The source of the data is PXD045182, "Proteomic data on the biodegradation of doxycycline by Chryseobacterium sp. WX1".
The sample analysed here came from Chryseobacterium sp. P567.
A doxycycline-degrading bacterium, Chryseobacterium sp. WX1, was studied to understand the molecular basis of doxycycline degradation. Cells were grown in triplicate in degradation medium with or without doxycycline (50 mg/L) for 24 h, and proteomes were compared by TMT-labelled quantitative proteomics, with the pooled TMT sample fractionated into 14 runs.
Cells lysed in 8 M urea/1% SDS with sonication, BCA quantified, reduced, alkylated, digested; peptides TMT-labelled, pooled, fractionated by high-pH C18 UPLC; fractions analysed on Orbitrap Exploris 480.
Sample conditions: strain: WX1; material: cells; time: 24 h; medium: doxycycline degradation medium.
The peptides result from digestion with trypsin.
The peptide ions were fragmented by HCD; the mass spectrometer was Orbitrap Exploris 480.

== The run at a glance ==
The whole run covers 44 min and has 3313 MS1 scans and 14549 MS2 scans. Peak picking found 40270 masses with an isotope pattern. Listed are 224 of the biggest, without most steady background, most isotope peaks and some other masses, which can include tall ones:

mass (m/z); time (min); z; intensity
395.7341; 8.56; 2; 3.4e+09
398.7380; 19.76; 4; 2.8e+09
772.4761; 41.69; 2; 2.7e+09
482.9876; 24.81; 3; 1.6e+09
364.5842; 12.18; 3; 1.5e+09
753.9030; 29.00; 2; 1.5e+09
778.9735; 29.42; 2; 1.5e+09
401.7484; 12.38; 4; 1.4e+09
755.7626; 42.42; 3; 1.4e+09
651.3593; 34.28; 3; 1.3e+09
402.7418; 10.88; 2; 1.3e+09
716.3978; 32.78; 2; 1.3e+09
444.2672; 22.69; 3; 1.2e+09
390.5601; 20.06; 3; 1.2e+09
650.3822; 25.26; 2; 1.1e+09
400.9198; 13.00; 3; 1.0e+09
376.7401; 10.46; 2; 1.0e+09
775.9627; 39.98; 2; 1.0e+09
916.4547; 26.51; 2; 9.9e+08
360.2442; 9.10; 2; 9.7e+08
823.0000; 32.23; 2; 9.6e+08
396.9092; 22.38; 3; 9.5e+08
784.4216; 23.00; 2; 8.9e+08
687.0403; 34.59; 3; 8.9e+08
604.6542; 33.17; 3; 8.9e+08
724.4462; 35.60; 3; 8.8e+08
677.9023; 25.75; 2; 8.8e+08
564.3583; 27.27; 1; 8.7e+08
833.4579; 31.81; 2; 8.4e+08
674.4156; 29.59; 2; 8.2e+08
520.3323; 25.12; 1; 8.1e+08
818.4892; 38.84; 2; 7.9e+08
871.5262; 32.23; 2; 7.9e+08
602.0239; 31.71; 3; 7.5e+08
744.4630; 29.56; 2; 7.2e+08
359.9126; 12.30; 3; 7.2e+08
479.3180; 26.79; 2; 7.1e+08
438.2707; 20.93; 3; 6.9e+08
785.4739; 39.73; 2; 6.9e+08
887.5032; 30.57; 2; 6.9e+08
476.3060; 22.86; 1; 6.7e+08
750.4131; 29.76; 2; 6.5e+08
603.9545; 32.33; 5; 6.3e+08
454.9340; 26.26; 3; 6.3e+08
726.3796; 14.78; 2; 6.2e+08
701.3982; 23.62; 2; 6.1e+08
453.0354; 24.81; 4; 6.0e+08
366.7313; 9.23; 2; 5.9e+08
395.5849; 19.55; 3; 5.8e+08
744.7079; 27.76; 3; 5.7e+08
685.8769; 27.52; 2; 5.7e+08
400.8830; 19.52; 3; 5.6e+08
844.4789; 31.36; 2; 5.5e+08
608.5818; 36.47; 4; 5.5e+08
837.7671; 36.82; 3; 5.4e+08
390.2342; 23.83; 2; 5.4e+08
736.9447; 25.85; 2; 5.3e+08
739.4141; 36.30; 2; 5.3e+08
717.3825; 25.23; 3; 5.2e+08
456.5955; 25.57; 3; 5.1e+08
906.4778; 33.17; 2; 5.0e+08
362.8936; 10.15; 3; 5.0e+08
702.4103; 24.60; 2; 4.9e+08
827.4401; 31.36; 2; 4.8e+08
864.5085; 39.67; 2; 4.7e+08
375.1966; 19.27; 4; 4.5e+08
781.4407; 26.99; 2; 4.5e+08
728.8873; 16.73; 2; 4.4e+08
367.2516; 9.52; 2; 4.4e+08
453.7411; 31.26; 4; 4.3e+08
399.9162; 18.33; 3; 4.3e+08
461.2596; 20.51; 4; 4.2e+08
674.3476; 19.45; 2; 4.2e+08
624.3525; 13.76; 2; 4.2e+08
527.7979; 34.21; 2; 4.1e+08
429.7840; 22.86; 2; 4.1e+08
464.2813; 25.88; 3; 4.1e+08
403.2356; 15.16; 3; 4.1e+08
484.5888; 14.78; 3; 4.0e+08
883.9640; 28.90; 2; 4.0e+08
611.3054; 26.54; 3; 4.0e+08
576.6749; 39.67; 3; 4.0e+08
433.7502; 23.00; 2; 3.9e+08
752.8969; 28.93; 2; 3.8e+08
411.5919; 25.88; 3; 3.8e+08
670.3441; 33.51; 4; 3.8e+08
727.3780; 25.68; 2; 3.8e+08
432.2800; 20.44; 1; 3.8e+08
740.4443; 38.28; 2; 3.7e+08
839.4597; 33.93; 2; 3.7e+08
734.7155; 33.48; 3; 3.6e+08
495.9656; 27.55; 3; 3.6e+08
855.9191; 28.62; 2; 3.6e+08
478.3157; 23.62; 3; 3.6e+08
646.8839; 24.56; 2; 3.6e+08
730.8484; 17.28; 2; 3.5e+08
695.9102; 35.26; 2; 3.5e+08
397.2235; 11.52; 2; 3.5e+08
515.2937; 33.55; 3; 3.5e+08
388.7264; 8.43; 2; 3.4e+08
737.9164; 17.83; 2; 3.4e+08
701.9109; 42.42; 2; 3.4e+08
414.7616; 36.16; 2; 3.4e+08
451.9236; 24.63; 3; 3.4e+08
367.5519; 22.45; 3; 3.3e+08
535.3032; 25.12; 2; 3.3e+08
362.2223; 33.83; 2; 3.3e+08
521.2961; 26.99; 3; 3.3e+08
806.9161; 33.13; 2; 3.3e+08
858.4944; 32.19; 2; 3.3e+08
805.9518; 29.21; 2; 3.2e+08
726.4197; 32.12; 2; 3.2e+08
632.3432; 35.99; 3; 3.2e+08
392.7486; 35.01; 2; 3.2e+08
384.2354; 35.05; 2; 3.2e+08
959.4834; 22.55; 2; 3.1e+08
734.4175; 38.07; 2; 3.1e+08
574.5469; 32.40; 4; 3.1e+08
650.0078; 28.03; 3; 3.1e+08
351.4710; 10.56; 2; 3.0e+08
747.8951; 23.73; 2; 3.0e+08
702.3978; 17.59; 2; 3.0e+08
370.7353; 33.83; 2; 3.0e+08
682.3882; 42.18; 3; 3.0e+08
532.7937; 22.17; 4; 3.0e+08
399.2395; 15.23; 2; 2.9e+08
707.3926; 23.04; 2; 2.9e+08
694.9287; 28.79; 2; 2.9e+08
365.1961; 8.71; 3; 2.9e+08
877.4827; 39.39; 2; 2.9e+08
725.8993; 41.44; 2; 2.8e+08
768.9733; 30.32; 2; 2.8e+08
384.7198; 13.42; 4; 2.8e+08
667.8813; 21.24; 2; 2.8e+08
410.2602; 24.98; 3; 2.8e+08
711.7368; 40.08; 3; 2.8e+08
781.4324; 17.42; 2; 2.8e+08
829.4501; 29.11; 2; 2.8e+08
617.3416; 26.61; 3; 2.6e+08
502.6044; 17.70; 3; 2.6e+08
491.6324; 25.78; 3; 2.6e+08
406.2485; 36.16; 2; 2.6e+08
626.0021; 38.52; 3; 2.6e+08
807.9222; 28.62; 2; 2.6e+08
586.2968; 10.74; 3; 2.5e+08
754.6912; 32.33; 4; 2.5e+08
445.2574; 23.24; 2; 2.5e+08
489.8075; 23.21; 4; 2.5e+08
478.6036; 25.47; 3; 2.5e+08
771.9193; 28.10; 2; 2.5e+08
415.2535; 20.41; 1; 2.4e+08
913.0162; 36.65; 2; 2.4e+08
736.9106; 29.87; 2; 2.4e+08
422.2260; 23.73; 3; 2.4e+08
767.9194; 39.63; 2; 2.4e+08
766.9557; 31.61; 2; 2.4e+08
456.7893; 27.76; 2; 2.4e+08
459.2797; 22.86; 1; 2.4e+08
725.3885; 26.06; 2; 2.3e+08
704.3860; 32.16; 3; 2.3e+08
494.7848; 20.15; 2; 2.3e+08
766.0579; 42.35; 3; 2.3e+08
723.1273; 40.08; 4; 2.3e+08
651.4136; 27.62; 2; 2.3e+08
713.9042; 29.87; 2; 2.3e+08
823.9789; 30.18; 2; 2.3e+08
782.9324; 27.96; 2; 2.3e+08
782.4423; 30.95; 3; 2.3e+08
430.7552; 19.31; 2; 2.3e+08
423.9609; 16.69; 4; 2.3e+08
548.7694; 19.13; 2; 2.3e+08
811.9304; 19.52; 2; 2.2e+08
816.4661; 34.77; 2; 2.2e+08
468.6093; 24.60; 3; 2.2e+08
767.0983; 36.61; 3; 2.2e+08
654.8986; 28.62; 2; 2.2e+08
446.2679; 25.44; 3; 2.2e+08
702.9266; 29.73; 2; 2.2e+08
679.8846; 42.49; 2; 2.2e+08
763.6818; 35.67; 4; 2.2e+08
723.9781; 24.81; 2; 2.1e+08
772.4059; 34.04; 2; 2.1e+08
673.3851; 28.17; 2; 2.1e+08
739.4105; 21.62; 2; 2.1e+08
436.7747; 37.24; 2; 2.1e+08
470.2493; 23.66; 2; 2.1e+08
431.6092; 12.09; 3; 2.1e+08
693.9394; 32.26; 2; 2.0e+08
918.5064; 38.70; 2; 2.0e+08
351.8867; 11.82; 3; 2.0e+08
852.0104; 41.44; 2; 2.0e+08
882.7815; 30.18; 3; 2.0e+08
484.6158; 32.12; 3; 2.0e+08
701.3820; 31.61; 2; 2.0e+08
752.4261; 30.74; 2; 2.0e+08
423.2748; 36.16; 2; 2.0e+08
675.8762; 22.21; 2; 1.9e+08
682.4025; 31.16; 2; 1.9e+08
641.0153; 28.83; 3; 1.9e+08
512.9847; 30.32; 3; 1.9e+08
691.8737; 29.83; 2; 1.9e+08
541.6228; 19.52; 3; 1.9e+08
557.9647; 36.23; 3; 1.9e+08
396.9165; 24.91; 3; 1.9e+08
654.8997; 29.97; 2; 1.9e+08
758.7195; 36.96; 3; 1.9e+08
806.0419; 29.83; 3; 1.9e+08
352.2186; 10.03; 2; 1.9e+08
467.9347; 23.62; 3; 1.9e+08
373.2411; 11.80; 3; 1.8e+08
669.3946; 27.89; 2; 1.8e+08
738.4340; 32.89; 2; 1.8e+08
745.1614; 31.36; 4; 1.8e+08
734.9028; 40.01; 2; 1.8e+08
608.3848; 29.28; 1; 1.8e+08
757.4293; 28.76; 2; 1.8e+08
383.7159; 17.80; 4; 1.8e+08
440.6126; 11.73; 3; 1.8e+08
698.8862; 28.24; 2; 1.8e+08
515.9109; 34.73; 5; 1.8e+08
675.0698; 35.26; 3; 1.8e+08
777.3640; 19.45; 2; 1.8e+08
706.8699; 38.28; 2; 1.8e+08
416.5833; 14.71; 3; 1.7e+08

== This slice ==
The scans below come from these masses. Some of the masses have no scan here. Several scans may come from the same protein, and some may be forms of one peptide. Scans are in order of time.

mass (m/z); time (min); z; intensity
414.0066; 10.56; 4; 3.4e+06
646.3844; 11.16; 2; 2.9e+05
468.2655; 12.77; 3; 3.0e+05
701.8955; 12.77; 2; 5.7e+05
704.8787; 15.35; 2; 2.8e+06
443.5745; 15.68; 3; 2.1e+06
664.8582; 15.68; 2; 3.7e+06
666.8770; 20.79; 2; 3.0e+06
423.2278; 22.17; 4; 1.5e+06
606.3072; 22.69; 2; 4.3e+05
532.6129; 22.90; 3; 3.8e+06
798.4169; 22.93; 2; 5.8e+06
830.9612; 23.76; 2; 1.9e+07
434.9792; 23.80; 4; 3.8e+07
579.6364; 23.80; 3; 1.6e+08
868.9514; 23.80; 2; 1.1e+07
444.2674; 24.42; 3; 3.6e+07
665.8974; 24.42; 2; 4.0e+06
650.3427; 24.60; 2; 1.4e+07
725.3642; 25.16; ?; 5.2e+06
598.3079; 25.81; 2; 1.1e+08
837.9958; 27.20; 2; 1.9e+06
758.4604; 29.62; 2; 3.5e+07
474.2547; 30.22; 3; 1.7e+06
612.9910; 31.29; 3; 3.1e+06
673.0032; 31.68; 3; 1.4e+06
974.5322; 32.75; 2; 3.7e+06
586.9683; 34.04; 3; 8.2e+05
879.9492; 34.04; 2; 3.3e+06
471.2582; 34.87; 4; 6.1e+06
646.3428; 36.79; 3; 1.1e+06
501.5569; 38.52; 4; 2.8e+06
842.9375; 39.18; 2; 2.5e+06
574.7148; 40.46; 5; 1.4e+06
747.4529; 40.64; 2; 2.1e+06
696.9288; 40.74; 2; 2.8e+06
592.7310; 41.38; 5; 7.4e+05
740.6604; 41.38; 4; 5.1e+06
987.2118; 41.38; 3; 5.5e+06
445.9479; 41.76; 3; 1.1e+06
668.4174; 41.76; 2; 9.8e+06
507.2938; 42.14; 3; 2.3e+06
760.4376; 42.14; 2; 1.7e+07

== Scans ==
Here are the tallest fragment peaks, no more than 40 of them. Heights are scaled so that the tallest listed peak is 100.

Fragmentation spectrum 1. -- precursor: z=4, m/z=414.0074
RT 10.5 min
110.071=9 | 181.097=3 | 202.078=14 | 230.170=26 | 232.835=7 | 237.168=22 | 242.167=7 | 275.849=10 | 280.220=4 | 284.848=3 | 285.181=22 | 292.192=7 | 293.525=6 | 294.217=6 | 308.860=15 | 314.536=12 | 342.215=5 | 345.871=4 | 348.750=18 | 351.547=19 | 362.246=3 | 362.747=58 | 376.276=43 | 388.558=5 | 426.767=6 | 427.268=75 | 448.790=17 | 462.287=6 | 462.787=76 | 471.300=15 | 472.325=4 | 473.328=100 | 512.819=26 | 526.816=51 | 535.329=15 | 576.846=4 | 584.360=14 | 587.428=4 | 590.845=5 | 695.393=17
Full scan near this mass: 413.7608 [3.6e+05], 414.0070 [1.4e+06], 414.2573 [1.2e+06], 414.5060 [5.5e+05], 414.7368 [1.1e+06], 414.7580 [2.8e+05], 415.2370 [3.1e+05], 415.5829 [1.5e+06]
Explained peaks:
ion	m/z
y1	376.276
y2	473.328
y2^2	237.168
b1	587.428
b1^2	294.217
b2^2	362.747
b2^3	242.167
b3^2	427.268
b3^3	285.181
b4^2	462.787
b4^3	308.860
b5^2	526.816
b5^3	351.547
b6^2	590.845
y3-17	584.360
Imm-H	110.071
tag ion	230.170
First choice: [+229.1629]-K[+229.1629]HEAQQPK[+229.1629] (confidence 99%)

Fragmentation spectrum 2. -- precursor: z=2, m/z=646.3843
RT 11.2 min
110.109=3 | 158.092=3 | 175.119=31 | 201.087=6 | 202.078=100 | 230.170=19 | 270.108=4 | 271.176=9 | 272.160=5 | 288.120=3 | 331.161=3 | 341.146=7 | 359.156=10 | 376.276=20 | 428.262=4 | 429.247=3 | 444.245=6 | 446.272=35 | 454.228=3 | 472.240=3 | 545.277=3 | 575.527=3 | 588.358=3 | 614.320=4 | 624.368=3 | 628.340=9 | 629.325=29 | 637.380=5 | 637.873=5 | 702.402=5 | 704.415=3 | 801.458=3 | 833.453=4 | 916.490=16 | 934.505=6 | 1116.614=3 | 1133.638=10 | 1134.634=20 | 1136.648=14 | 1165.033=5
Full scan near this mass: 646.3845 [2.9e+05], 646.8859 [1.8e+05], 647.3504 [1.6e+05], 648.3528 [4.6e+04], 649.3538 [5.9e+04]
Explained peaks:
ion	m/z
y1	376.276
y4	704.415
y5	833.453
y6	934.505
b3	588.358
b4	702.402
b5	801.458
b6	916.490
precursor-18^2	637.380
precursor-17^2	637.873
tag ion	230.170
First choice: K[+229.1629]TENVDK[+229.1629] (confidence 75%); [+229.1629]-KTENVDK[+229.1629] (confidence 15%)

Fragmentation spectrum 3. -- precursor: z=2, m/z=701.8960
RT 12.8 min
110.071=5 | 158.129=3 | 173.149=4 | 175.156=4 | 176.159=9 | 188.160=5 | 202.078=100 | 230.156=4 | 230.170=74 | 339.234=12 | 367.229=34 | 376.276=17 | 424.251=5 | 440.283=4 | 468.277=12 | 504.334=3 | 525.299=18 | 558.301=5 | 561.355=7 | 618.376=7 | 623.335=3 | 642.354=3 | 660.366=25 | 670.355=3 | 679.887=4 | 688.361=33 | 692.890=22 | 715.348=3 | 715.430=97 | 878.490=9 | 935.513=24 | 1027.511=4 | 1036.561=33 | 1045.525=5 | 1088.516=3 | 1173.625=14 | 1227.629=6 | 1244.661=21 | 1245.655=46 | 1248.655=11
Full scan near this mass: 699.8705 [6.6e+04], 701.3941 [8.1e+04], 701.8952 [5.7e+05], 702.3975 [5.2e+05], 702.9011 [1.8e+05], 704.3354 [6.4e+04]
Explained peaks:
ion	m/z
y1	376.276
y2	504.334
y3	561.355
y4	618.376
y5	715.430
y6	878.490
y7	935.513
y8	1036.561
b1	367.229
b2	468.277
b3	525.299
b4	688.361
b8	1027.511
b4-18	670.355
a1	339.234
a2	440.283
a4	660.366
precursor-18^2	692.890
Imm-H	110.071
tag ion	230.170
First choice: [+229.1629]-HTGYPGGQK[+229.1629] (confidence 99%)

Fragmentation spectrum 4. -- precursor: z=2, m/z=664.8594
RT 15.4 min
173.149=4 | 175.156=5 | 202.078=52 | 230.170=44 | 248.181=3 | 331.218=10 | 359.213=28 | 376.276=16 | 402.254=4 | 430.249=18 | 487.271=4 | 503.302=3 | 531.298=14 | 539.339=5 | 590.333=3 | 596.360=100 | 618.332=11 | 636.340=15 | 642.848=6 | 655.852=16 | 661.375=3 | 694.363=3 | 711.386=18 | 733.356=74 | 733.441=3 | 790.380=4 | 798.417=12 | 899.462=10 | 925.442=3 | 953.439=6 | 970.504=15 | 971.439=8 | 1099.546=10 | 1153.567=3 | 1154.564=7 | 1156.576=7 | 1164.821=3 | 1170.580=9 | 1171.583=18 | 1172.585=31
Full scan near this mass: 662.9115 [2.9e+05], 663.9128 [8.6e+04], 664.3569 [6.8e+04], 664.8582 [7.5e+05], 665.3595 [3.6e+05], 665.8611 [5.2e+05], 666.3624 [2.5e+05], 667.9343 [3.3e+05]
Explained peaks:
ion	m/z
y1	376.276
y2	539.339
y3	596.360
y4	711.386
y5	798.417
y6	899.462
y7	970.504
b1	359.213
b2	430.249
b3	531.298
b4	618.332
b5	733.356
b6	790.380
b7	953.439
y4-17	694.363
a1	331.218
a2	402.254
a3	503.302
a4	590.333
a7	925.442
precursor-18^2	655.852
tag ion	230.170
First choice: [+229.1629]-EATSN[+0.9840]GYK[+229.1629] (confidence 99%)

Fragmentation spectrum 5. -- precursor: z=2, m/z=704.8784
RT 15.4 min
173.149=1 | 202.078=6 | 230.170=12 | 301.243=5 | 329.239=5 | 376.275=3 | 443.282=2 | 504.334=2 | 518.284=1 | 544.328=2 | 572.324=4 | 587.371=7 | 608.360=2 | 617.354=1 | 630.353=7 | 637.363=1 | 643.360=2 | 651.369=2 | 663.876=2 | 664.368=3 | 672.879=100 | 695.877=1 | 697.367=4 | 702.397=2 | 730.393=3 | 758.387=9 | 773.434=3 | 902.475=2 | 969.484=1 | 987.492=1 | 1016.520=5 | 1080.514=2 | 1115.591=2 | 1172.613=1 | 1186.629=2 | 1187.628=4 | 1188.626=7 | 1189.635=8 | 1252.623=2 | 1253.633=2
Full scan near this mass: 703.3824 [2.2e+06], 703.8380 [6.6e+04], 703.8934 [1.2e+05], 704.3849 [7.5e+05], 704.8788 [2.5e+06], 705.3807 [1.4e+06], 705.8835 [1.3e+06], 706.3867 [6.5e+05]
Explained peaks:
ion	m/z
y1	376.275
y2	504.334
y3	651.369
y7	1080.514
b1	329.239
b2	443.282
b3	572.324
b4	643.360
b5	758.387
y3-64	587.371
y4-64	702.397
y5-64	773.434
y6-64	902.475
y7-64	1016.520
b7-64	969.484
a1	301.243
a3	544.328
a5	730.393
precursor-64^2	672.879
precursor-18^2	695.877
tag ion	230.170
First choice: [+229.1629]-VNEADM[+15.9949]QK[+229.1629] (confidence 99%)

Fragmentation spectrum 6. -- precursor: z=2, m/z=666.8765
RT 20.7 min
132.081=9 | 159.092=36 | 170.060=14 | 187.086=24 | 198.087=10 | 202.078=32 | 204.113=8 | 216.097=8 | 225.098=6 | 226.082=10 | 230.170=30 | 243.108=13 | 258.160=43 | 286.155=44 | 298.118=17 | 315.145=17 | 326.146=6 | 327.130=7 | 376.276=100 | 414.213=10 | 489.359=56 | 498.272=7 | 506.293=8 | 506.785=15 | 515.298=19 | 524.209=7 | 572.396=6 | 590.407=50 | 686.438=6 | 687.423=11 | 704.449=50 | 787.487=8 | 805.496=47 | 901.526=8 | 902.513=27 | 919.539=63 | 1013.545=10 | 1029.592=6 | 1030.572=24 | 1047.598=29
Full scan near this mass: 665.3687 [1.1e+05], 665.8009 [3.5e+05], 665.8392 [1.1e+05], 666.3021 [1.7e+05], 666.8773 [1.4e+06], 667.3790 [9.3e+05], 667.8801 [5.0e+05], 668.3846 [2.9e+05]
Explained peaks:
ion	m/z
y1	376.276
y2	489.359
y3	590.407
y4	704.449
y5	805.496
y6	919.539
y7	1047.598
b2	286.155
b3	414.213
y3-18	572.396
y4-18	686.438
y4-17	687.423
y5-18	787.487
y6-18	901.526
y6-17	902.513
y7-18	1029.592
y7-17	1030.572
y7-18^2	515.298
a2	258.160
int NT-18	198.087
int NT	216.097
int QN	243.108
int WQ	315.145
Imm-W	159.092
tag ion	230.170
First choice: VWQNTNTLK[+229.1629] (confidence 99%)

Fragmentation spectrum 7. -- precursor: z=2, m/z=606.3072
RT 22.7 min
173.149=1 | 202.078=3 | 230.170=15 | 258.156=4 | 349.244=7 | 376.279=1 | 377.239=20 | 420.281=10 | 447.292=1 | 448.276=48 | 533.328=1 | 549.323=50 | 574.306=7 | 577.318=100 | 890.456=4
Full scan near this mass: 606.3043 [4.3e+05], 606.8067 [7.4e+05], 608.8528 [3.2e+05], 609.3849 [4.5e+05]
Explained peaks:
ion	m/z
b6	890.456
y2-64	258.156
precursor-64^2	574.306
tag ion	230.170
First choice: [+229.1629]-LGNNFDM[+15.9949]R (confidence 60%)

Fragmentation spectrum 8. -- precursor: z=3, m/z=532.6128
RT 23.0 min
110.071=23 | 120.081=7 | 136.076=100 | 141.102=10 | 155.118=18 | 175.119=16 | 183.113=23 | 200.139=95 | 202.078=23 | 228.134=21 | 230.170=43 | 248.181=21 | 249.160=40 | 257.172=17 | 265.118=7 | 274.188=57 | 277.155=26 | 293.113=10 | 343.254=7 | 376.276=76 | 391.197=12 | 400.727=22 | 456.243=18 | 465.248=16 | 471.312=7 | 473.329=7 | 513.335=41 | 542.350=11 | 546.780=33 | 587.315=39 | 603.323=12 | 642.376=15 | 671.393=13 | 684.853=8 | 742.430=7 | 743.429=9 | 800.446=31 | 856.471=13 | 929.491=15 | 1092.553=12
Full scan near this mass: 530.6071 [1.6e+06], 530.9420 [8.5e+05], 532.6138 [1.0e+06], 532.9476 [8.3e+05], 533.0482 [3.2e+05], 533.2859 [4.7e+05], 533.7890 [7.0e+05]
Explained peaks:
ion	m/z
y1	376.276
y2	513.335
y2^2	257.172
y3	642.376
y4	743.429
y5	800.446
y5^2	400.727
y6	929.491
y6^2	465.248
y7	1092.553
y7^2	546.780
y8^2	603.323
y9^2	684.853
b2	228.134
b3	391.197
y6-18^2	456.243
a2	200.139
int LY-28	249.160
int YE-28	265.118
int LY	277.155
int YE	293.113
Imm-H	110.071
Imm-Y	136.076
tag ion	230.170
First choice: NLYLYEGTEHK[+229.1629] (confidence 99%)

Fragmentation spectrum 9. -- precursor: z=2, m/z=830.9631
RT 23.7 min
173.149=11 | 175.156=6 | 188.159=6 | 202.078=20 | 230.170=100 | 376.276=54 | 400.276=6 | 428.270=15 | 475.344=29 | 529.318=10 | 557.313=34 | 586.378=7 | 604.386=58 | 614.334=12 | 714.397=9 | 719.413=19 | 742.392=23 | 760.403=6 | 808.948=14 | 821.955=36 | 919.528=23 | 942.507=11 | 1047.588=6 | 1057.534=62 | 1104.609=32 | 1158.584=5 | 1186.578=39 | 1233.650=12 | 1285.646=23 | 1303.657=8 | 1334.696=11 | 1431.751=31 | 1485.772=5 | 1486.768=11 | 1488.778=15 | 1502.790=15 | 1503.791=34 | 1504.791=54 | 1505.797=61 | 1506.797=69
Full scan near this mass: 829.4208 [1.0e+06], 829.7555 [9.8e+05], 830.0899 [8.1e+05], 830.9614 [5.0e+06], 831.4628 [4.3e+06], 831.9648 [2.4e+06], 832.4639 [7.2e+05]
Explained peaks:
ion	m/z
y1	376.276
y2	475.344
y3	604.386
y4	719.413
y6	919.528
y7	1047.588
y8	1104.609
y9	1233.650
y10	1334.696
b2	428.270
b3	557.313
b4	614.334
b5	742.392
b7	942.507
b8	1057.534
b9	1186.578
b10	1285.646
y3-18	586.378
a2	400.276
a3	529.318
a5	714.397
a9	1158.584
precursor-18^2	821.955
tag ion	230.170
First choice: [+229.1629]-PTEGQSLDEVK[+229.1629] (confidence 99%)

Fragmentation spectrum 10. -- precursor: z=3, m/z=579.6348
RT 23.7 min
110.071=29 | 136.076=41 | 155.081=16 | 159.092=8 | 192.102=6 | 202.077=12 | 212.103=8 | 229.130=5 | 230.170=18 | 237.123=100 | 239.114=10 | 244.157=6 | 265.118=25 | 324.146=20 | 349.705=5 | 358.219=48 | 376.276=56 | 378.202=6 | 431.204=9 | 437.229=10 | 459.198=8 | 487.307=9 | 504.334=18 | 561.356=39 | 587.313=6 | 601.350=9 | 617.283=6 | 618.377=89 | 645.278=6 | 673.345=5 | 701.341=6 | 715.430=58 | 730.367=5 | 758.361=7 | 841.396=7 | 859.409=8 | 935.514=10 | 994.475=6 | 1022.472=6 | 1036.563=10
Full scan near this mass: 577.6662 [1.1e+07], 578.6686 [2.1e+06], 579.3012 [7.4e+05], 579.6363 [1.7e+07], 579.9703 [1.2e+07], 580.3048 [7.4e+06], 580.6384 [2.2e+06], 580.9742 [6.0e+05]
Relative to scan 3, the neutral mass is about 334.11 Da heavier. Shared peaks include scan 3's y1, y2, y3, y4, y5, y7 and y8. Shifted by that mass: that scan's b1 to 701.341 (b5 here), b3 to 859.409 (b7 here), b4 to 1022.472 (b8 here).
Explained peaks:
ion	m/z
y1	376.276
y2	504.334
y3	561.356
y4	618.377
y5	715.430
y5^2	358.219
y7	935.514
y8	1036.563
y9^2	587.313
b2	265.118
b3	378.202
b5	701.341
b7	859.409
b8	1022.472
b11^2	617.283
y2-17	487.307
y2-17^2	244.157
y4-17	601.350
y5-17^2	349.705
b7-18	841.396
a2	237.123
a5	673.345
a8	994.475
int PG	155.081
int PGG	212.103
int HT	239.114
int WH	324.146
int IWH	437.229
int HTGY	459.198
Imm-H	110.071
Imm-Y	136.076
Imm-W	159.092
tag ion	230.170
First choice: TYIWHTGYPGGQK[+229.1629] (confidence 99%)

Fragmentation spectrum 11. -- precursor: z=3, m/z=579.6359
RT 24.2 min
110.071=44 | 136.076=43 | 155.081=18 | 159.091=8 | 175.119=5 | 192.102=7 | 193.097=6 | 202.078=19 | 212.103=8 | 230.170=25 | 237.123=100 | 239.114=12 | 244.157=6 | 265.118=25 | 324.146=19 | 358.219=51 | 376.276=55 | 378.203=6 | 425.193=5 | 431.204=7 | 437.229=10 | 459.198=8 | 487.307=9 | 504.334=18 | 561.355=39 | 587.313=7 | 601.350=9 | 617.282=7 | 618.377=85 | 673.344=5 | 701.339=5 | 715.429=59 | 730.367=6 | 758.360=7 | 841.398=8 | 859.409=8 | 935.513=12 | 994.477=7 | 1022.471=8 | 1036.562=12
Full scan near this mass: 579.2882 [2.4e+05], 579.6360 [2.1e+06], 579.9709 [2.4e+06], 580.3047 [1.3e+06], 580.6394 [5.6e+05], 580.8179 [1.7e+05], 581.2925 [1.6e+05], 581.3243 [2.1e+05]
The same precursor as scan 10. Recurring here: that scan's y2, y3, y4, y5, y5^2, y7, y8 and y9^2.
Explained peaks:
ion	m/z
y1	376.276
y2	504.334
y3	561.355
y4	618.377
y5	715.429
y5^2	358.219
y7	935.513
y8	1036.562
y9^2	587.313
b2	265.118
b3	378.203
b5	701.339
b7	859.409
b8	1022.471
b11^2	617.282
y2-17	487.307
y2-17^2	244.157
y4-17	601.350
b7-18	841.398
a2	237.123
a5	673.344
a8	994.477
int PG	155.081
int PGG	212.103
int HT	239.114
int WH	324.146
int WHT	425.193
int IWH	437.229
int HTGY	459.198
Imm-H	110.071
Imm-Y	136.076
Imm-W	159.091
tag ion	230.170
First choice: TYIWHTGYPGGQK[+229.1629] (confidence 99%)

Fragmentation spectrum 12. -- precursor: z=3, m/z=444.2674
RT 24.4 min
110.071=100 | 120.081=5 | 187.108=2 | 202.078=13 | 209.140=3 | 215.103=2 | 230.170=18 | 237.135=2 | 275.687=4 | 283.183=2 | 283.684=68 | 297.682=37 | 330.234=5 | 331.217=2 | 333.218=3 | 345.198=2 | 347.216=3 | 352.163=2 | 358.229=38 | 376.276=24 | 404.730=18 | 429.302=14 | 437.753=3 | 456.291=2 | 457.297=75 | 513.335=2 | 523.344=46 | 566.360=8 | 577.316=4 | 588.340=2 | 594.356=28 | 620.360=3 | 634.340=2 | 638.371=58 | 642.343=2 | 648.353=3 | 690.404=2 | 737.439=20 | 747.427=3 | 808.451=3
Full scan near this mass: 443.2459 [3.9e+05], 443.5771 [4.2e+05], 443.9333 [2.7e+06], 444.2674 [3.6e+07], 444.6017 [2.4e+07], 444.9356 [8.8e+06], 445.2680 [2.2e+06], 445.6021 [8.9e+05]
Explained peaks:
ion	m/z
y1	376.276
y2	523.344
y3	638.371
y4	737.439
y5^2	437.753
b1	358.229
b2	457.297
b3	594.356
b3^2	297.682
b4^2	347.216
b5	808.451
b5^2	404.730
y3-18	620.360
a1	330.234
a2	429.302
a3	566.360
int VD-28	187.108
int VH-28	209.140
int VD	215.103
int VH	237.135
int HVD	352.163
Imm-H	110.071
Imm-F	120.081
tag ion	230.170
First choice: [+229.1629]-QVHVDFK[+229.1629] (confidence 99%)

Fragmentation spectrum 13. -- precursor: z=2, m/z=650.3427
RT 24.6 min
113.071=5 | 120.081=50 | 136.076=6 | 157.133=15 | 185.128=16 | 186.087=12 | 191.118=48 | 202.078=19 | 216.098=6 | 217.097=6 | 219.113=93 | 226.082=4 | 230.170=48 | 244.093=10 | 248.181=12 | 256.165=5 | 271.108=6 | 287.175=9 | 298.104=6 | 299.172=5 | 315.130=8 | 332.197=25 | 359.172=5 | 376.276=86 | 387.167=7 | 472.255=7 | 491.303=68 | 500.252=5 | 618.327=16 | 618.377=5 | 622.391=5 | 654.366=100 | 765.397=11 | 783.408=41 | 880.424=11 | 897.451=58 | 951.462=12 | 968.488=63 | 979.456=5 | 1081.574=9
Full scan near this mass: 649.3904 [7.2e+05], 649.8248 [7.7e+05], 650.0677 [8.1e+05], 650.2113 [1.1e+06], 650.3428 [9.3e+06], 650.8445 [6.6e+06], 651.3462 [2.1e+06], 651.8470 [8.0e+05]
Explained peaks:
ion	m/z
y1	376.276
y2	491.303
y3	654.366
y4	783.408
y5	897.451
y6	968.488
y7	1081.574
b2	219.113
b3	332.197
y4-18	765.397
y5-17	880.424
y6-17	951.462
b5-17	500.252
a2	191.118
int AI-28	157.133
int AI	185.128
int AN	186.087
int NE-28	216.098
int NE-18	226.082
int NE	244.093
int AIA	256.165
int IAN	299.172
int ANE	315.130
Imm-F	120.081
Imm-Y	136.076
tag ion	230.170
First choice: FAIANEYDK[+229.1629] (confidence 99%)

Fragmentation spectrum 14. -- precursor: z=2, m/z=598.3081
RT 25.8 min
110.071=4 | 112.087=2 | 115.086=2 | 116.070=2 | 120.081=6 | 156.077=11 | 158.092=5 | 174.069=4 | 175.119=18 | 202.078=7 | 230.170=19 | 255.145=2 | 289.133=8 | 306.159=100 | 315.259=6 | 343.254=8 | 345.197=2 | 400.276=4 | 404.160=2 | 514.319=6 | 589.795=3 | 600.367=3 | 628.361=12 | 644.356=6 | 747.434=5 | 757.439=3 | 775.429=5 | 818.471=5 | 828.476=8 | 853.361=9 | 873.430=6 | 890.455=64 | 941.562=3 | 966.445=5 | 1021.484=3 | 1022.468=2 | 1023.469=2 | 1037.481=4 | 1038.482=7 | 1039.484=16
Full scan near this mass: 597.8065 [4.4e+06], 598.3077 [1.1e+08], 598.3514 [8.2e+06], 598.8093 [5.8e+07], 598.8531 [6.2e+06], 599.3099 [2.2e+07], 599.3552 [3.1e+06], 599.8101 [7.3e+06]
Explained peaks:
ion	m/z
y1	175.119
y2	306.159
y7	853.361
b1	343.254
b2	400.276
b3	514.319
b4	628.361
b5	775.429
b6	890.455
y1-17	158.092
y2-17	289.133
y3-17	404.160
b6-17	873.430
a1	315.259
a4	600.367
a5	747.434
precursor-17^2	589.795
Imm-R-17	112.087
Imm-F	120.081
tag ion	230.170
First choice: [+229.1629]-LGNNFDMR (confidence 99%)

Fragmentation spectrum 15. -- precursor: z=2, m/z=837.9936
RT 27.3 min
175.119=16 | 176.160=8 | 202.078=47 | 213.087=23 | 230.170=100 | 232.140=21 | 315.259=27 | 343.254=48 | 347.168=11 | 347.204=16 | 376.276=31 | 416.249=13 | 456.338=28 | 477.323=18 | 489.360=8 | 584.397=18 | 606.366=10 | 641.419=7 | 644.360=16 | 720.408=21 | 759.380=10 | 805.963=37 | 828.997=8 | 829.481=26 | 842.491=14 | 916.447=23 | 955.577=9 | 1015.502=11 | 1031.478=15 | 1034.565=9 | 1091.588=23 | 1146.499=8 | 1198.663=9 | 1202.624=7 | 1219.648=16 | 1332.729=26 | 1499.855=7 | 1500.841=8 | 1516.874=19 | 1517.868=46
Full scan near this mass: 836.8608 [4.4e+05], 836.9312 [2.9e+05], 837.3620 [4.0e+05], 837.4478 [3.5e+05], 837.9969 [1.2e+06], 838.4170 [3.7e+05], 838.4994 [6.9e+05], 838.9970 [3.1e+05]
Explained peaks:
ion	m/z
y1	376.276
y2	477.323
y3	606.366
y4	720.408
y7	1034.565
y8	1091.588
y9	1219.648
y10	1332.729
b1	343.254
b2	456.338
b3	584.397
b4	641.419
b6	842.491
b7	955.577
b9	1198.663
y9-17	1202.624
a1	315.259
precursor-17^2	829.481
tag ion	230.170
First choice: [+229.1629]-ILQGSNINETK[+229.1629] (confidence 99%)

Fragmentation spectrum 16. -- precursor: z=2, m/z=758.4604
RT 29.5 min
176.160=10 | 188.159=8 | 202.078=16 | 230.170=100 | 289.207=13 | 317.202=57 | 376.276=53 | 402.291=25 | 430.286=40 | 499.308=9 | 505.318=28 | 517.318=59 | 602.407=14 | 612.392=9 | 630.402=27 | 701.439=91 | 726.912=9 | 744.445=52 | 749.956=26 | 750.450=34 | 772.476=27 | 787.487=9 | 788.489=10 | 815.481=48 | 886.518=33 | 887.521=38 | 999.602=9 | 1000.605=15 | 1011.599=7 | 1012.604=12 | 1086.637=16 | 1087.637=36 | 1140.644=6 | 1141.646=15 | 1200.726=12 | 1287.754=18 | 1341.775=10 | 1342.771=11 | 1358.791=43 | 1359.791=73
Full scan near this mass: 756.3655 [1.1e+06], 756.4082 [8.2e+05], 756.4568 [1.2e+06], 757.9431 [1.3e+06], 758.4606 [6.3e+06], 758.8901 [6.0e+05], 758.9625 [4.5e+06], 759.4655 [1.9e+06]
Explained peaks:
ion	m/z
y1	376.276
y2	505.318
y4	701.439
y5	772.476
y6	886.518
y7	999.602
y8	1086.637
b1	317.202
b2	430.286
b3	517.318
b4	630.402
b5	744.445
b6	815.481
b8	1011.599
b9	1140.644
b3-18	499.308
b4-18	612.392
a1	289.207
a2	402.291
a4	602.407
a6	787.487
tag ion	230.170
First choice: [+229.1629]-SISINAPVEK[+229.1629] (confidence 99%)

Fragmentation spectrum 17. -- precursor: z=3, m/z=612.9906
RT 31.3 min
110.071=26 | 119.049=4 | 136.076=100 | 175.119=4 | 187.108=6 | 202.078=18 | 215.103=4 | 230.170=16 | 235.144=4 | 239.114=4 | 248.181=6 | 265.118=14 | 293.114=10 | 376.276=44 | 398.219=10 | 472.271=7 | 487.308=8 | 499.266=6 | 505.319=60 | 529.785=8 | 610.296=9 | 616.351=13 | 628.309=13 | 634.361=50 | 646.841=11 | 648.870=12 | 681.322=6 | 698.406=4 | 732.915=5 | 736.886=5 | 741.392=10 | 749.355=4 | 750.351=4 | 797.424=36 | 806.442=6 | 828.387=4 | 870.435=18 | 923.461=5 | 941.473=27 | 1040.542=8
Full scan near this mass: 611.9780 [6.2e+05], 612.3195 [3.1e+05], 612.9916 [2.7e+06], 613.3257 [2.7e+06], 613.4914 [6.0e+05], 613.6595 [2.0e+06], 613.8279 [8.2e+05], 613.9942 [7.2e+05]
Explained peaks:
ion	m/z
y1	376.276
y2	505.319
y3	634.361
y4	797.424
b3	398.219
b4	499.266
b5	628.309
b6	741.392
b7	870.435
b8	941.473
b9	1040.542
y2-18	487.308
y3-18	616.351
b5-18	610.296
b8-18	923.461
int HT	239.114
int YE-28	265.118
int YE	293.114
Imm-H	110.071
Imm-Y	136.076
tag ion	230.170
First choice: LFHTELEAVYEEK[+229.1629] (confidence 99%)

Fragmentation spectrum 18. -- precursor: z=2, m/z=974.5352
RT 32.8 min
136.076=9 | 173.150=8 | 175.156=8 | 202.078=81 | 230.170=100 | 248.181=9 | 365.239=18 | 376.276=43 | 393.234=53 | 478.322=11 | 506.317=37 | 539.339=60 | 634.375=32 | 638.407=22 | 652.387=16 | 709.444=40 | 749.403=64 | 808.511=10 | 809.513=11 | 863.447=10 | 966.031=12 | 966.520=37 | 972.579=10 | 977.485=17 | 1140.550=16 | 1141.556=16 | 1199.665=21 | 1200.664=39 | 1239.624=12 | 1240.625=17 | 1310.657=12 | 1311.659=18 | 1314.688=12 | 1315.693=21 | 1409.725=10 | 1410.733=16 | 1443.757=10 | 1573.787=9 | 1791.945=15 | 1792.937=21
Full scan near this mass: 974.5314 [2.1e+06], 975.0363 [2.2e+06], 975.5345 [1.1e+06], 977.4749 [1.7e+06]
Explained peaks:
ion	m/z
y1	376.276
y2	539.339
y3	638.407
y4	709.444
y5	808.511
y8	1199.665
y9	1314.688
b1	393.234
b2	506.317
b3	634.375
b4	749.403
b5	863.447
b6	977.485
b7	1140.550
b8	1239.624
b9	1310.657
b10	1409.725
a1	365.239
a2	478.322
Imm-Y	136.076
tag ion	230.170
b7 M+1	1141.556
b8 M+1	1240.625
b9 M+1	1311.659
b10 M+1	1410.733
First choice: [+229.1629]-YLQN[+0.9840]NNYVAVYK[+229.1629] (confidence 99%)

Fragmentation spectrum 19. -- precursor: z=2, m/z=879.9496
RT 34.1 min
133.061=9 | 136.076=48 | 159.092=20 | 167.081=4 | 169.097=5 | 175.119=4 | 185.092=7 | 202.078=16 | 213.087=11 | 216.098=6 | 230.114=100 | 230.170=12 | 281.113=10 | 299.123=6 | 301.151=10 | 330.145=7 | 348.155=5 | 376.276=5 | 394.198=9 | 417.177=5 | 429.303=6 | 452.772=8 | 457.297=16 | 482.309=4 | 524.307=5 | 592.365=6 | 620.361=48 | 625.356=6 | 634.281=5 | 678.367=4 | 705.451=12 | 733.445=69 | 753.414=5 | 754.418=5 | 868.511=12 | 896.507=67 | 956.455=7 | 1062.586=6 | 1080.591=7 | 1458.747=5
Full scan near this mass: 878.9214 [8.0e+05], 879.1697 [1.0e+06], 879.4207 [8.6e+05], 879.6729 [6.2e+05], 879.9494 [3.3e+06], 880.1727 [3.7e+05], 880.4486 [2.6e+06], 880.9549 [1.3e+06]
Explained peaks:
ion	m/z
y1	133.061
y2	230.114
y3	301.151
b3	457.297
b4	620.361
b5	733.445
b6	896.507
b8	1080.591
b11	1458.747
y2-17	213.087
b8-18	1062.586
a3	429.303
a4	592.365
a5	705.451
a6	868.511
int PS-18	167.081
int AP	169.097
int PS	185.092
int SQ	216.098
int YPS-18	330.145
int YPS	348.155
int PSYSQA	634.281
Imm-Y	136.076
tag ion	230.170
First choice: [+229.1629]-GGIYIYPSYSQAPN (confidence 99%)

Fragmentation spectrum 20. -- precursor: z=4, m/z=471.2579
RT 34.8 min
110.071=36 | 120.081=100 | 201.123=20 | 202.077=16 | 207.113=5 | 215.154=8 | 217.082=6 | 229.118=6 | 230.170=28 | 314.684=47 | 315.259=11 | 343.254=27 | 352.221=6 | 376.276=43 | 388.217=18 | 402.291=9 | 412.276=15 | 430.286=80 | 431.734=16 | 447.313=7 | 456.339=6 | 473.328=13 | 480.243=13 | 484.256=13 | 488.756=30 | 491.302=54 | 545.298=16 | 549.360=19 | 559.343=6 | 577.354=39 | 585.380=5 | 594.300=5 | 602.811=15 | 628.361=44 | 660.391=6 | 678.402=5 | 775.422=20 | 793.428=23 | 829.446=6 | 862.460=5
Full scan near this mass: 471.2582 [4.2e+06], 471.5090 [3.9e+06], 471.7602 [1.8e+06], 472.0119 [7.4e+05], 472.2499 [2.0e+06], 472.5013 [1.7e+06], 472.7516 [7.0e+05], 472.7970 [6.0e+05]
Explained peaks:
ion	m/z
y1	376.276
y2	491.302
y3	628.361
y3^2	314.684
y4	775.422
y4^2	388.217
y5	862.460
y5^2	431.734
y6^2	488.756
y7^2	545.298
y8^2	602.811
b1	343.254
b2	430.286
b3	577.354
b4	678.402
b5	793.428
y6-17^2	480.243
y8-17^2	594.300
b2-18	412.276
b3-18	559.343
b4-18	660.391
a1	315.259
a2	402.291
a3	549.360
int DI-28	201.123
int TD	217.082
int DI	229.118
Imm-H	110.071
Imm-F	120.081
tag ion	230.170
First choice: [+229.1629]-LSFTDINSFHDK[+229.1629] (confidence 99%)

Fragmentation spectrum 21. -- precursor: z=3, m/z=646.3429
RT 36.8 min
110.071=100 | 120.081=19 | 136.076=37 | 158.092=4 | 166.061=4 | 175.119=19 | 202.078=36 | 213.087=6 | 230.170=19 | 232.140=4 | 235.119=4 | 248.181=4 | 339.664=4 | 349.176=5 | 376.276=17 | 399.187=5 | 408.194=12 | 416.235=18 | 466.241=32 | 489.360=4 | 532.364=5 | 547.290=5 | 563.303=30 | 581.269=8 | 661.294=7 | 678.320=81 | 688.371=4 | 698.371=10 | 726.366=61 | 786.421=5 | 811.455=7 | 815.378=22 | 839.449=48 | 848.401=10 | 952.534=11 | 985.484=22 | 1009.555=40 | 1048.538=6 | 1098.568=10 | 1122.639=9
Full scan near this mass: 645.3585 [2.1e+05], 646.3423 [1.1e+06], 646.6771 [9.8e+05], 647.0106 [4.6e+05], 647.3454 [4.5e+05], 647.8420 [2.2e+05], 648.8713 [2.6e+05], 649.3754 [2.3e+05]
Explained peaks:
ion	m/z
y1	175.119
y3	466.241
y4	581.269
y5	678.320
y5^2	339.664
y6	815.378
y6^2	408.194
y8	985.484
y9	1098.568
b2	416.235
b3	563.303
b4	726.366
b5	839.449
b6	952.534
b7	1009.555
b8	1122.639
y1-17	158.092
y5-17	661.294
y6-18^2	399.187
a4	698.371
a5	811.455
int PD	213.087
int HP	235.119
Imm-H	110.071
Imm-F	120.081
Imm-Y	136.076
tag ion	230.170
First choice: [+229.1629]-AN[+0.9840]FYLIGIHPDYQR (confidence 98%)

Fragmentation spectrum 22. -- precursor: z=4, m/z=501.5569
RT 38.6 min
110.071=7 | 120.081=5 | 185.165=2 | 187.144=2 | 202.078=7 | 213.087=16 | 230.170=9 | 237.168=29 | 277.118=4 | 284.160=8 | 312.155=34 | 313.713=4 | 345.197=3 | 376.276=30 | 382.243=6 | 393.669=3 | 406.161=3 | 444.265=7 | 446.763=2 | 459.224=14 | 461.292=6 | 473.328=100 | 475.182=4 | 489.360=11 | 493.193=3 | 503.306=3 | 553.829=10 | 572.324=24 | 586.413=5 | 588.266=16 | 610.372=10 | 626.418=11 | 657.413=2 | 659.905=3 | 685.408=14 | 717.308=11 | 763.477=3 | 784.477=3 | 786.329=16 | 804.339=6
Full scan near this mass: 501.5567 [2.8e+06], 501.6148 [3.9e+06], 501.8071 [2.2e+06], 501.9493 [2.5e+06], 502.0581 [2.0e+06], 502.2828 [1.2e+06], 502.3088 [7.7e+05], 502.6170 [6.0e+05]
Explained peaks:
ion	m/z
y1	376.276
y2	489.360
y3	626.418
y3^2	313.713
y4	763.477
y4^2	382.243
y5^2	446.763
y6^2	503.306
y7^2	553.829
y8^2	610.372
y9^2	659.905
b1	345.197
b2	444.265
b3	572.324
b4	685.408
b5	784.477
a4	657.413
Imm-H	110.071
tag ion	230.170
First choice: [+229.1629]-DVQLVITLEHHIK[+229.1629] (confidence 99%)

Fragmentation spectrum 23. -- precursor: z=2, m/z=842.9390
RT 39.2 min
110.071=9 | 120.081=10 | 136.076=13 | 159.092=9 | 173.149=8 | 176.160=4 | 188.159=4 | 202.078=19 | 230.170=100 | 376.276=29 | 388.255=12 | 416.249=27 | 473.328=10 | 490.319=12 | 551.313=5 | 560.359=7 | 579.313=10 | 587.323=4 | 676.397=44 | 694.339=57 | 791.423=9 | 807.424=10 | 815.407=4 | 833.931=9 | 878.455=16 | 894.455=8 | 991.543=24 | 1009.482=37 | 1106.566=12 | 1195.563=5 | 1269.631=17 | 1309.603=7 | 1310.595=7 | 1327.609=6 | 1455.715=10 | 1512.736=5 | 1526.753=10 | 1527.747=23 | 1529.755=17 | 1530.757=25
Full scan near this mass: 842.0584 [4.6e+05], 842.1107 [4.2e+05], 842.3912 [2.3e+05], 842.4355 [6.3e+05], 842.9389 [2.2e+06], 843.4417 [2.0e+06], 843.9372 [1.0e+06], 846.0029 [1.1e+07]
Explained peaks:
ion	m/z
y1	376.276
y2	490.319
y3	676.397
y4	791.423
y5	878.455
y6	991.543
y7	1106.566
y8	1269.631
b1	416.249
b2	579.313
b3	694.339
b4	807.424
b5	894.455
b6	1009.482
b7	1195.563
b8	1309.603
a1	388.255
a2	551.313
precursor-18^2	833.931
Imm-Y	136.076
Imm-W	159.092
tag ion	230.170
b8 M+1	1310.595
First choice: [+229.1629]-WYDLSDWNK[+229.1629] (confidence 99%)

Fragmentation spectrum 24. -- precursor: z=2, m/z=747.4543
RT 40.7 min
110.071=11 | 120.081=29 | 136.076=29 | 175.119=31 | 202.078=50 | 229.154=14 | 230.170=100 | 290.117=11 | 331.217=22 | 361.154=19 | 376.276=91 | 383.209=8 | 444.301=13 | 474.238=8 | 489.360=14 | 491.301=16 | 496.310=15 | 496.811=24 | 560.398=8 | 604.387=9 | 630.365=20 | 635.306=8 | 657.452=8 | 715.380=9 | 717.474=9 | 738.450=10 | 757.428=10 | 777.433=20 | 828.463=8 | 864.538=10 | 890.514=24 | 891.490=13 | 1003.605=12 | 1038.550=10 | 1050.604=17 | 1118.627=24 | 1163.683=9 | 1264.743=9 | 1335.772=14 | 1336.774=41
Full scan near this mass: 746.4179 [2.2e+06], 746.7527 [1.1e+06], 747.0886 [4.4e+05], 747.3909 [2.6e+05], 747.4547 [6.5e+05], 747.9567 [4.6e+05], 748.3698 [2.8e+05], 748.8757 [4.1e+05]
Explained peaks:
ion	m/z
y1	376.276
y2	491.301
y3	604.387
y4	717.474
y5	864.538
y7	1050.604
y8	1163.683
b1	331.217
b2	444.301
b4	630.365
b5	777.433
b6	890.514
b7	1003.605
b8	1118.627
precursor-18^2	738.450
Imm-F	120.081
tag ion	230.170
First choice: [+229.1629]-TLGEFLIDK[+229.1629] (confidence 70%); [+229.1629]-TLGEFIIDK[+229.1629] (confidence 30%)

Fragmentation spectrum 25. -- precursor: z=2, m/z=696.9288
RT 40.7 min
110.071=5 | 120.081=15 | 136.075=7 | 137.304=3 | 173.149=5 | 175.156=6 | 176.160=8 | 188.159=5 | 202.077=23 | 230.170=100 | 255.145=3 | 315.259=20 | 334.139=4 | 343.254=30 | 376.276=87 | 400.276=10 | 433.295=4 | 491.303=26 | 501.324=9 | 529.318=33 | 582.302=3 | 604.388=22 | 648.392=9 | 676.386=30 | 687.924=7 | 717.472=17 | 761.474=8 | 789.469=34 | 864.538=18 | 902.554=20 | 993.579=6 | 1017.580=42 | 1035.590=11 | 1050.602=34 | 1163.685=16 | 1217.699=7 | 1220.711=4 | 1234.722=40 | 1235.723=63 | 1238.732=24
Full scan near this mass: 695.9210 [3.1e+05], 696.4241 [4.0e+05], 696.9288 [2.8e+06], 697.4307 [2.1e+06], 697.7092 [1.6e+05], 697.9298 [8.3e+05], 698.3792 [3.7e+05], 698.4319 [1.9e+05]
Explained peaks:
ion	m/z
y1	376.276
y2	491.303
y3	604.388
y4	717.472
y5	864.538
y6	993.579
y7	1050.602
b1	343.254
b2	400.276
b3	529.318
b4	676.386
b5	789.469
b6	902.554
b7	1017.580
a1	315.259
a3	501.324
a4	648.392
a5	761.474
precursor-18^2	687.924
int GEF	334.139
Imm-F	120.081
tag ion	230.170
First choice: [+229.1629]-LGEFLIDK[+229.1629] (confidence 70%); [+229.1629]-LGEFIIDK[+229.1629] (confidence 30%)

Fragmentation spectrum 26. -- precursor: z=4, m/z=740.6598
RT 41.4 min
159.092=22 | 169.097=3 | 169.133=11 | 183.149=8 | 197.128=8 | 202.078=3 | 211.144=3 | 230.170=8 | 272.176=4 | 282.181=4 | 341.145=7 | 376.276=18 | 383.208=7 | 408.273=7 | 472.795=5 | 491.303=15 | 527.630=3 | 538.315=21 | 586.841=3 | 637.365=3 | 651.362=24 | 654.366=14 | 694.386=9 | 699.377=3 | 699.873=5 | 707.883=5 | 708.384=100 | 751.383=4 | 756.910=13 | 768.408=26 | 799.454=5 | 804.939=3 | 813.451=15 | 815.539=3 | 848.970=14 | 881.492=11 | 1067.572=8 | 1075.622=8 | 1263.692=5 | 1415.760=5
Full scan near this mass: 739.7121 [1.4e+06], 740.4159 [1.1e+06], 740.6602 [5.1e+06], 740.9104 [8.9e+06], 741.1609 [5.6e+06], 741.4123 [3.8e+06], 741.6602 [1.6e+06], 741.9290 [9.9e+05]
Explained peaks:
ion	m/z
y1	376.276
y2	491.303
y3	654.366
y4	768.408
y5	881.492
y6	1067.572
y8	1263.692
b3	815.539
b3^2	408.273
b4^2	472.795
b5	1075.622
b5^2	538.315
b6^2	586.841
b7^2	651.362
b8	1415.760
b8^2	708.384
b9^2	756.910
b10^2	813.451
b11^2	848.970
y4-17	751.383
b8-18^2	699.377
b8-17^2	699.873
b10-17^2	804.939
int AP	169.097
int PV-28	169.133
int PI-28	183.149
int PV	197.128
int PI	211.144
int PIA	282.181
int PEN	341.145
int PVW	383.208
Imm-W	159.092
tag ion	230.170
First choice: [+229.1629]-K[+229.1629]IDEMPENPIAPVWLNYDK[+229.1629] (confidence 99%)

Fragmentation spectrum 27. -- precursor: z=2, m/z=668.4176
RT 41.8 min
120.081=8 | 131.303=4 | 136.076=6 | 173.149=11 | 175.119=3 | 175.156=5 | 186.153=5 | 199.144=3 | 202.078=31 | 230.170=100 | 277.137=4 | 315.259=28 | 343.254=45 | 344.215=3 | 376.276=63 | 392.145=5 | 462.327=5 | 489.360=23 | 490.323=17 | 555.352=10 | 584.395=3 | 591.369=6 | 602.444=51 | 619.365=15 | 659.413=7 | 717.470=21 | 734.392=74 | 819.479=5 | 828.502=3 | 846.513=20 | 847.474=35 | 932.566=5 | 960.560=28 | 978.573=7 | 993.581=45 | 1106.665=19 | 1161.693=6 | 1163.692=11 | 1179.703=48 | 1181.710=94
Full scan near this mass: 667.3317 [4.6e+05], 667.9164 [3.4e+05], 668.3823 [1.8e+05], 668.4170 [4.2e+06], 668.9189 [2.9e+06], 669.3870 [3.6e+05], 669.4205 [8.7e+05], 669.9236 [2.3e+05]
Explained peaks:
ion	m/z
y1	376.276
y2	489.360
y3	602.444
y4	717.470
y5	846.513
y6	993.581
b1	343.254
b2	490.323
b3	619.365
b4	734.392
b5	847.474
b6	960.560
y5-18	828.502
a1	315.259
a2	462.327
a3	591.369
a5	819.479
a6	932.566
precursor-18^2	659.413
int FED	392.145
Imm-F	120.081
tag ion	230.170
First choice: [+229.1629]-LFEDLIK[+229.1629] (confidence 95%)

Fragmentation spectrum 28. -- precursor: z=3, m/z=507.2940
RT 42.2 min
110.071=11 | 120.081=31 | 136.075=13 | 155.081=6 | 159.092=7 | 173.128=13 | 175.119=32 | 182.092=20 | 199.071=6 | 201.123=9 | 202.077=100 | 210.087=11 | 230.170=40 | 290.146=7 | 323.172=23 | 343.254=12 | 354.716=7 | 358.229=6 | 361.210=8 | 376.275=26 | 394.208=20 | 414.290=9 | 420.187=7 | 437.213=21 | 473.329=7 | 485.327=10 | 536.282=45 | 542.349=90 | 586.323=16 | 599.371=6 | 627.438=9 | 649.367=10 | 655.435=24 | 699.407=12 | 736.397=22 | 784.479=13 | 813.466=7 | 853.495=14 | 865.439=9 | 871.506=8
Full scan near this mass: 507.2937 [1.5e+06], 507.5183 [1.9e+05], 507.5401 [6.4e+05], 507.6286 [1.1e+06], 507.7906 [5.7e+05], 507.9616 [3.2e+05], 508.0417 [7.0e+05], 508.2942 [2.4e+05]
Explained peaks:
ion	m/z
y1	175.119
y2	290.146
y3	437.213
y4	536.282
y5	649.367
y6	736.397
y7	865.439
b1	343.254
b2	414.290
b3	485.327
b4	542.349
b5	655.435
b6	784.479
b7	871.506
y3-17	420.187
b7-18	853.495
a5	627.438
int SI-28	173.128
int SI	201.123
Imm-F	120.081
tag ion	230.170
First choice: [+229.1629]-IAAGIESIVFDR (confidence 99%)

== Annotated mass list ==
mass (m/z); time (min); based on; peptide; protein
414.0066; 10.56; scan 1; [+229.1629]-K[+229.1629]HEAQQPK[+229.1629]; rplM
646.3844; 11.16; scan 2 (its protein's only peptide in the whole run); K[+229.1629]TENVDK[+229.1629] (site uncertain); Polyprenyl synthetase family protein (A0A411DR19) (rests on one peptide)
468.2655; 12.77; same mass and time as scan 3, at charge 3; [+229.1629]-HTGYPGGQK[+229.1629]; rplM
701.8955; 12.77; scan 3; [+229.1629]-HTGYPGGQK[+229.1629]; rplM
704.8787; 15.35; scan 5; [+229.1629]-VNEADM[+15.9949]QK[+229.1629]; Insulinase family protein (A0A411DTD9)
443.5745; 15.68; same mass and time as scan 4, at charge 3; [+229.1629]-EATSN[+0.9840]GYK[+229.1629]; a variant or close relative of Insulinase family protein (A0A411DTD9)
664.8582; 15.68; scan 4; [+229.1629]-EATSN[+0.9840]GYK[+229.1629]; a variant or close relative of Insulinase family protein (A0A411DTD9)
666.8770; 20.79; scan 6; VWQNTNTLK[+229.1629]; Polyketide cyclase (A0A411DTQ1)
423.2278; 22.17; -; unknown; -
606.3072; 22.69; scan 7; [+229.1629]-LGNNFDM[+15.9949]R (uncertain); Insulinase family protein (A0A411DTD9), if the peptide is right
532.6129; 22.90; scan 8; NLYLYEGTEHK[+229.1629]; rplM
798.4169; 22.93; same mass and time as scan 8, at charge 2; NLYLYEGTEHK[+229.1629]; rplM
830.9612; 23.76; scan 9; [+229.1629]-PTEGQSLDEVK[+229.1629]; Insulinase family protein (A0A411DTD9)
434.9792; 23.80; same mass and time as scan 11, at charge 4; TYIWHTGYPGGQK[+229.1629]; rplM
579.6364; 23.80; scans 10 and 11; TYIWHTGYPGGQK[+229.1629]; rplM
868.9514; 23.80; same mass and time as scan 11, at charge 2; TYIWHTGYPGGQK[+229.1629]; rplM
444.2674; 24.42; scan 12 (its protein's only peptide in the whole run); [+229.1629]-QVHVDFK[+229.1629]; Activator of HSP90 ATPase (A0A411DJV3) (rests on one peptide)
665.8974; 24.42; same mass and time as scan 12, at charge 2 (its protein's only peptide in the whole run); [+229.1629]-QVHVDFK[+229.1629]; Activator of HSP90 ATPase (A0A411DJV3) (rests on one peptide)
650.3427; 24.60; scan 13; FAIANEYDK[+229.1629]; Insulinase family protein (A0A411DTD9)
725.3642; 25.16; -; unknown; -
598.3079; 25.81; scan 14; [+229.1629]-LGNNFDMR; Insulinase family protein (A0A411DTD9)
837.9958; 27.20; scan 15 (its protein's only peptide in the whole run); [+229.1629]-ILQGSNINETK[+229.1629]; CusA/CzcA family heavy metal efflux RND transporter (A0A411DL37) (rests on one peptide)
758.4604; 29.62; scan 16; [+229.1629]-SISINAPVEK[+229.1629]; Polyketide cyclase (A0A411DTQ1)
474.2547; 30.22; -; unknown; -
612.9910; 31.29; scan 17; LFHTELEAVYEEK[+229.1629]; Insulinase family protein (A0A411DTD9)
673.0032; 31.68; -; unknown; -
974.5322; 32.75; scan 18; [+229.1629]-YLQN[+0.9840]NNYVAVYK[+229.1629]; Insulinase family protein (A0A411DTD9)
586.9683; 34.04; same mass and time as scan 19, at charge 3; [+229.1629]-GGIYIYPSYSQAPN; fbp
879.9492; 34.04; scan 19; [+229.1629]-GGIYIYPSYSQAPN; fbp
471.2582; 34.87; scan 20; [+229.1629]-LSFTDINSFHDK[+229.1629]; Insulinase family protein (A0A411DTD9)
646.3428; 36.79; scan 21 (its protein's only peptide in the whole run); [+229.1629]-AN[+0.9840]FYLIGIHPDYQR; N-acetyltransferase (A0AAD0YZ10) (rests on one peptide)
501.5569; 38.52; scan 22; [+229.1629]-DVQLVITLEHHIK[+229.1629]; TonB-dependent receptor (A0A411DJZ5)
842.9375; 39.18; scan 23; [+229.1629]-WYDLSDWNK[+229.1629]; TonB-dependent receptor (A0A411DJZ5)
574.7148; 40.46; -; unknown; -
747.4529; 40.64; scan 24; [+229.1629]-TLGEFLIDK[+229.1629] (I or L uncertain); fbp
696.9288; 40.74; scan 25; [+229.1629]-LGEFLIDK[+229.1629] (I or L uncertain); fbp
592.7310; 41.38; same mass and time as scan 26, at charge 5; [+229.1629]-K[+229.1629]IDEMPENPIAPVWLNYDK[+229.1629]; Insulinase family protein (A0A411DTD9)
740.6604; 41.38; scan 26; [+229.1629]-K[+229.1629]IDEMPENPIAPVWLNYDK[+229.1629]; Insulinase family protein (A0A411DTD9)
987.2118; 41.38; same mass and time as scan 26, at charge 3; [+229.1629]-K[+229.1629]IDEMPENPIAPVWLNYDK[+229.1629]; Insulinase family protein (A0A411DTD9)
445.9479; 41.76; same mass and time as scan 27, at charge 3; [+229.1629]-LFEDLIK[+229.1629]; Insulinase family protein (A0A411DTD9)
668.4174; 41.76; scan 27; [+229.1629]-LFEDLIK[+229.1629]; Insulinase family protein (A0A411DTD9)
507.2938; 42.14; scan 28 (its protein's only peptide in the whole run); [+229.1629]-IAAGIESIVFDR; rplR (rests on one peptide)
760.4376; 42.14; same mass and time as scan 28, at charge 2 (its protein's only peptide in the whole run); [+229.1629]-IAAGIESIVFDR; rplR (rests on one peptide)

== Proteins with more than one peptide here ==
- Scans 1, 3, 8, 10 and 11: 4 peptides of Large ribosomal subunit protein uL13 (rplM, A0A1N7QVY3, Chryseobacterium gambrini). These scans cover residues 78-90 and 126-143 of its 151 residues.
- Scans 4, 5, 9, 13, 14, 17, 18, 20, 26 and 27: 10 peptides of Insulinase family protein (EU348_21315, A0A411DTD9, Chryseobacterium indologenes) or of its close relatives. Scan 7 may belong here too.
- Scans 6 and 16: 2 peptides of Polyketide cyclase (EU348_02945, A0A411DTQ1, Chryseobacterium indologenes). These scans cover residues 34-52 of its 187 residues.
- Scans 19, 24 and 25: 3 peptides of Fructose-1,6-bisphosphatase class 1 (fbp, A0A411DJ07, Chryseobacterium indologenes). These scans cover residues 8-16 and 260-273 of its 338 residues.
- Scans 22 and 23: 2 peptides of TonB-dependent receptor (EU348_05590, A0A411DJZ5, Chryseobacterium indologenes). These scans cover residues 89-101 and 487-495 of its 797 residues.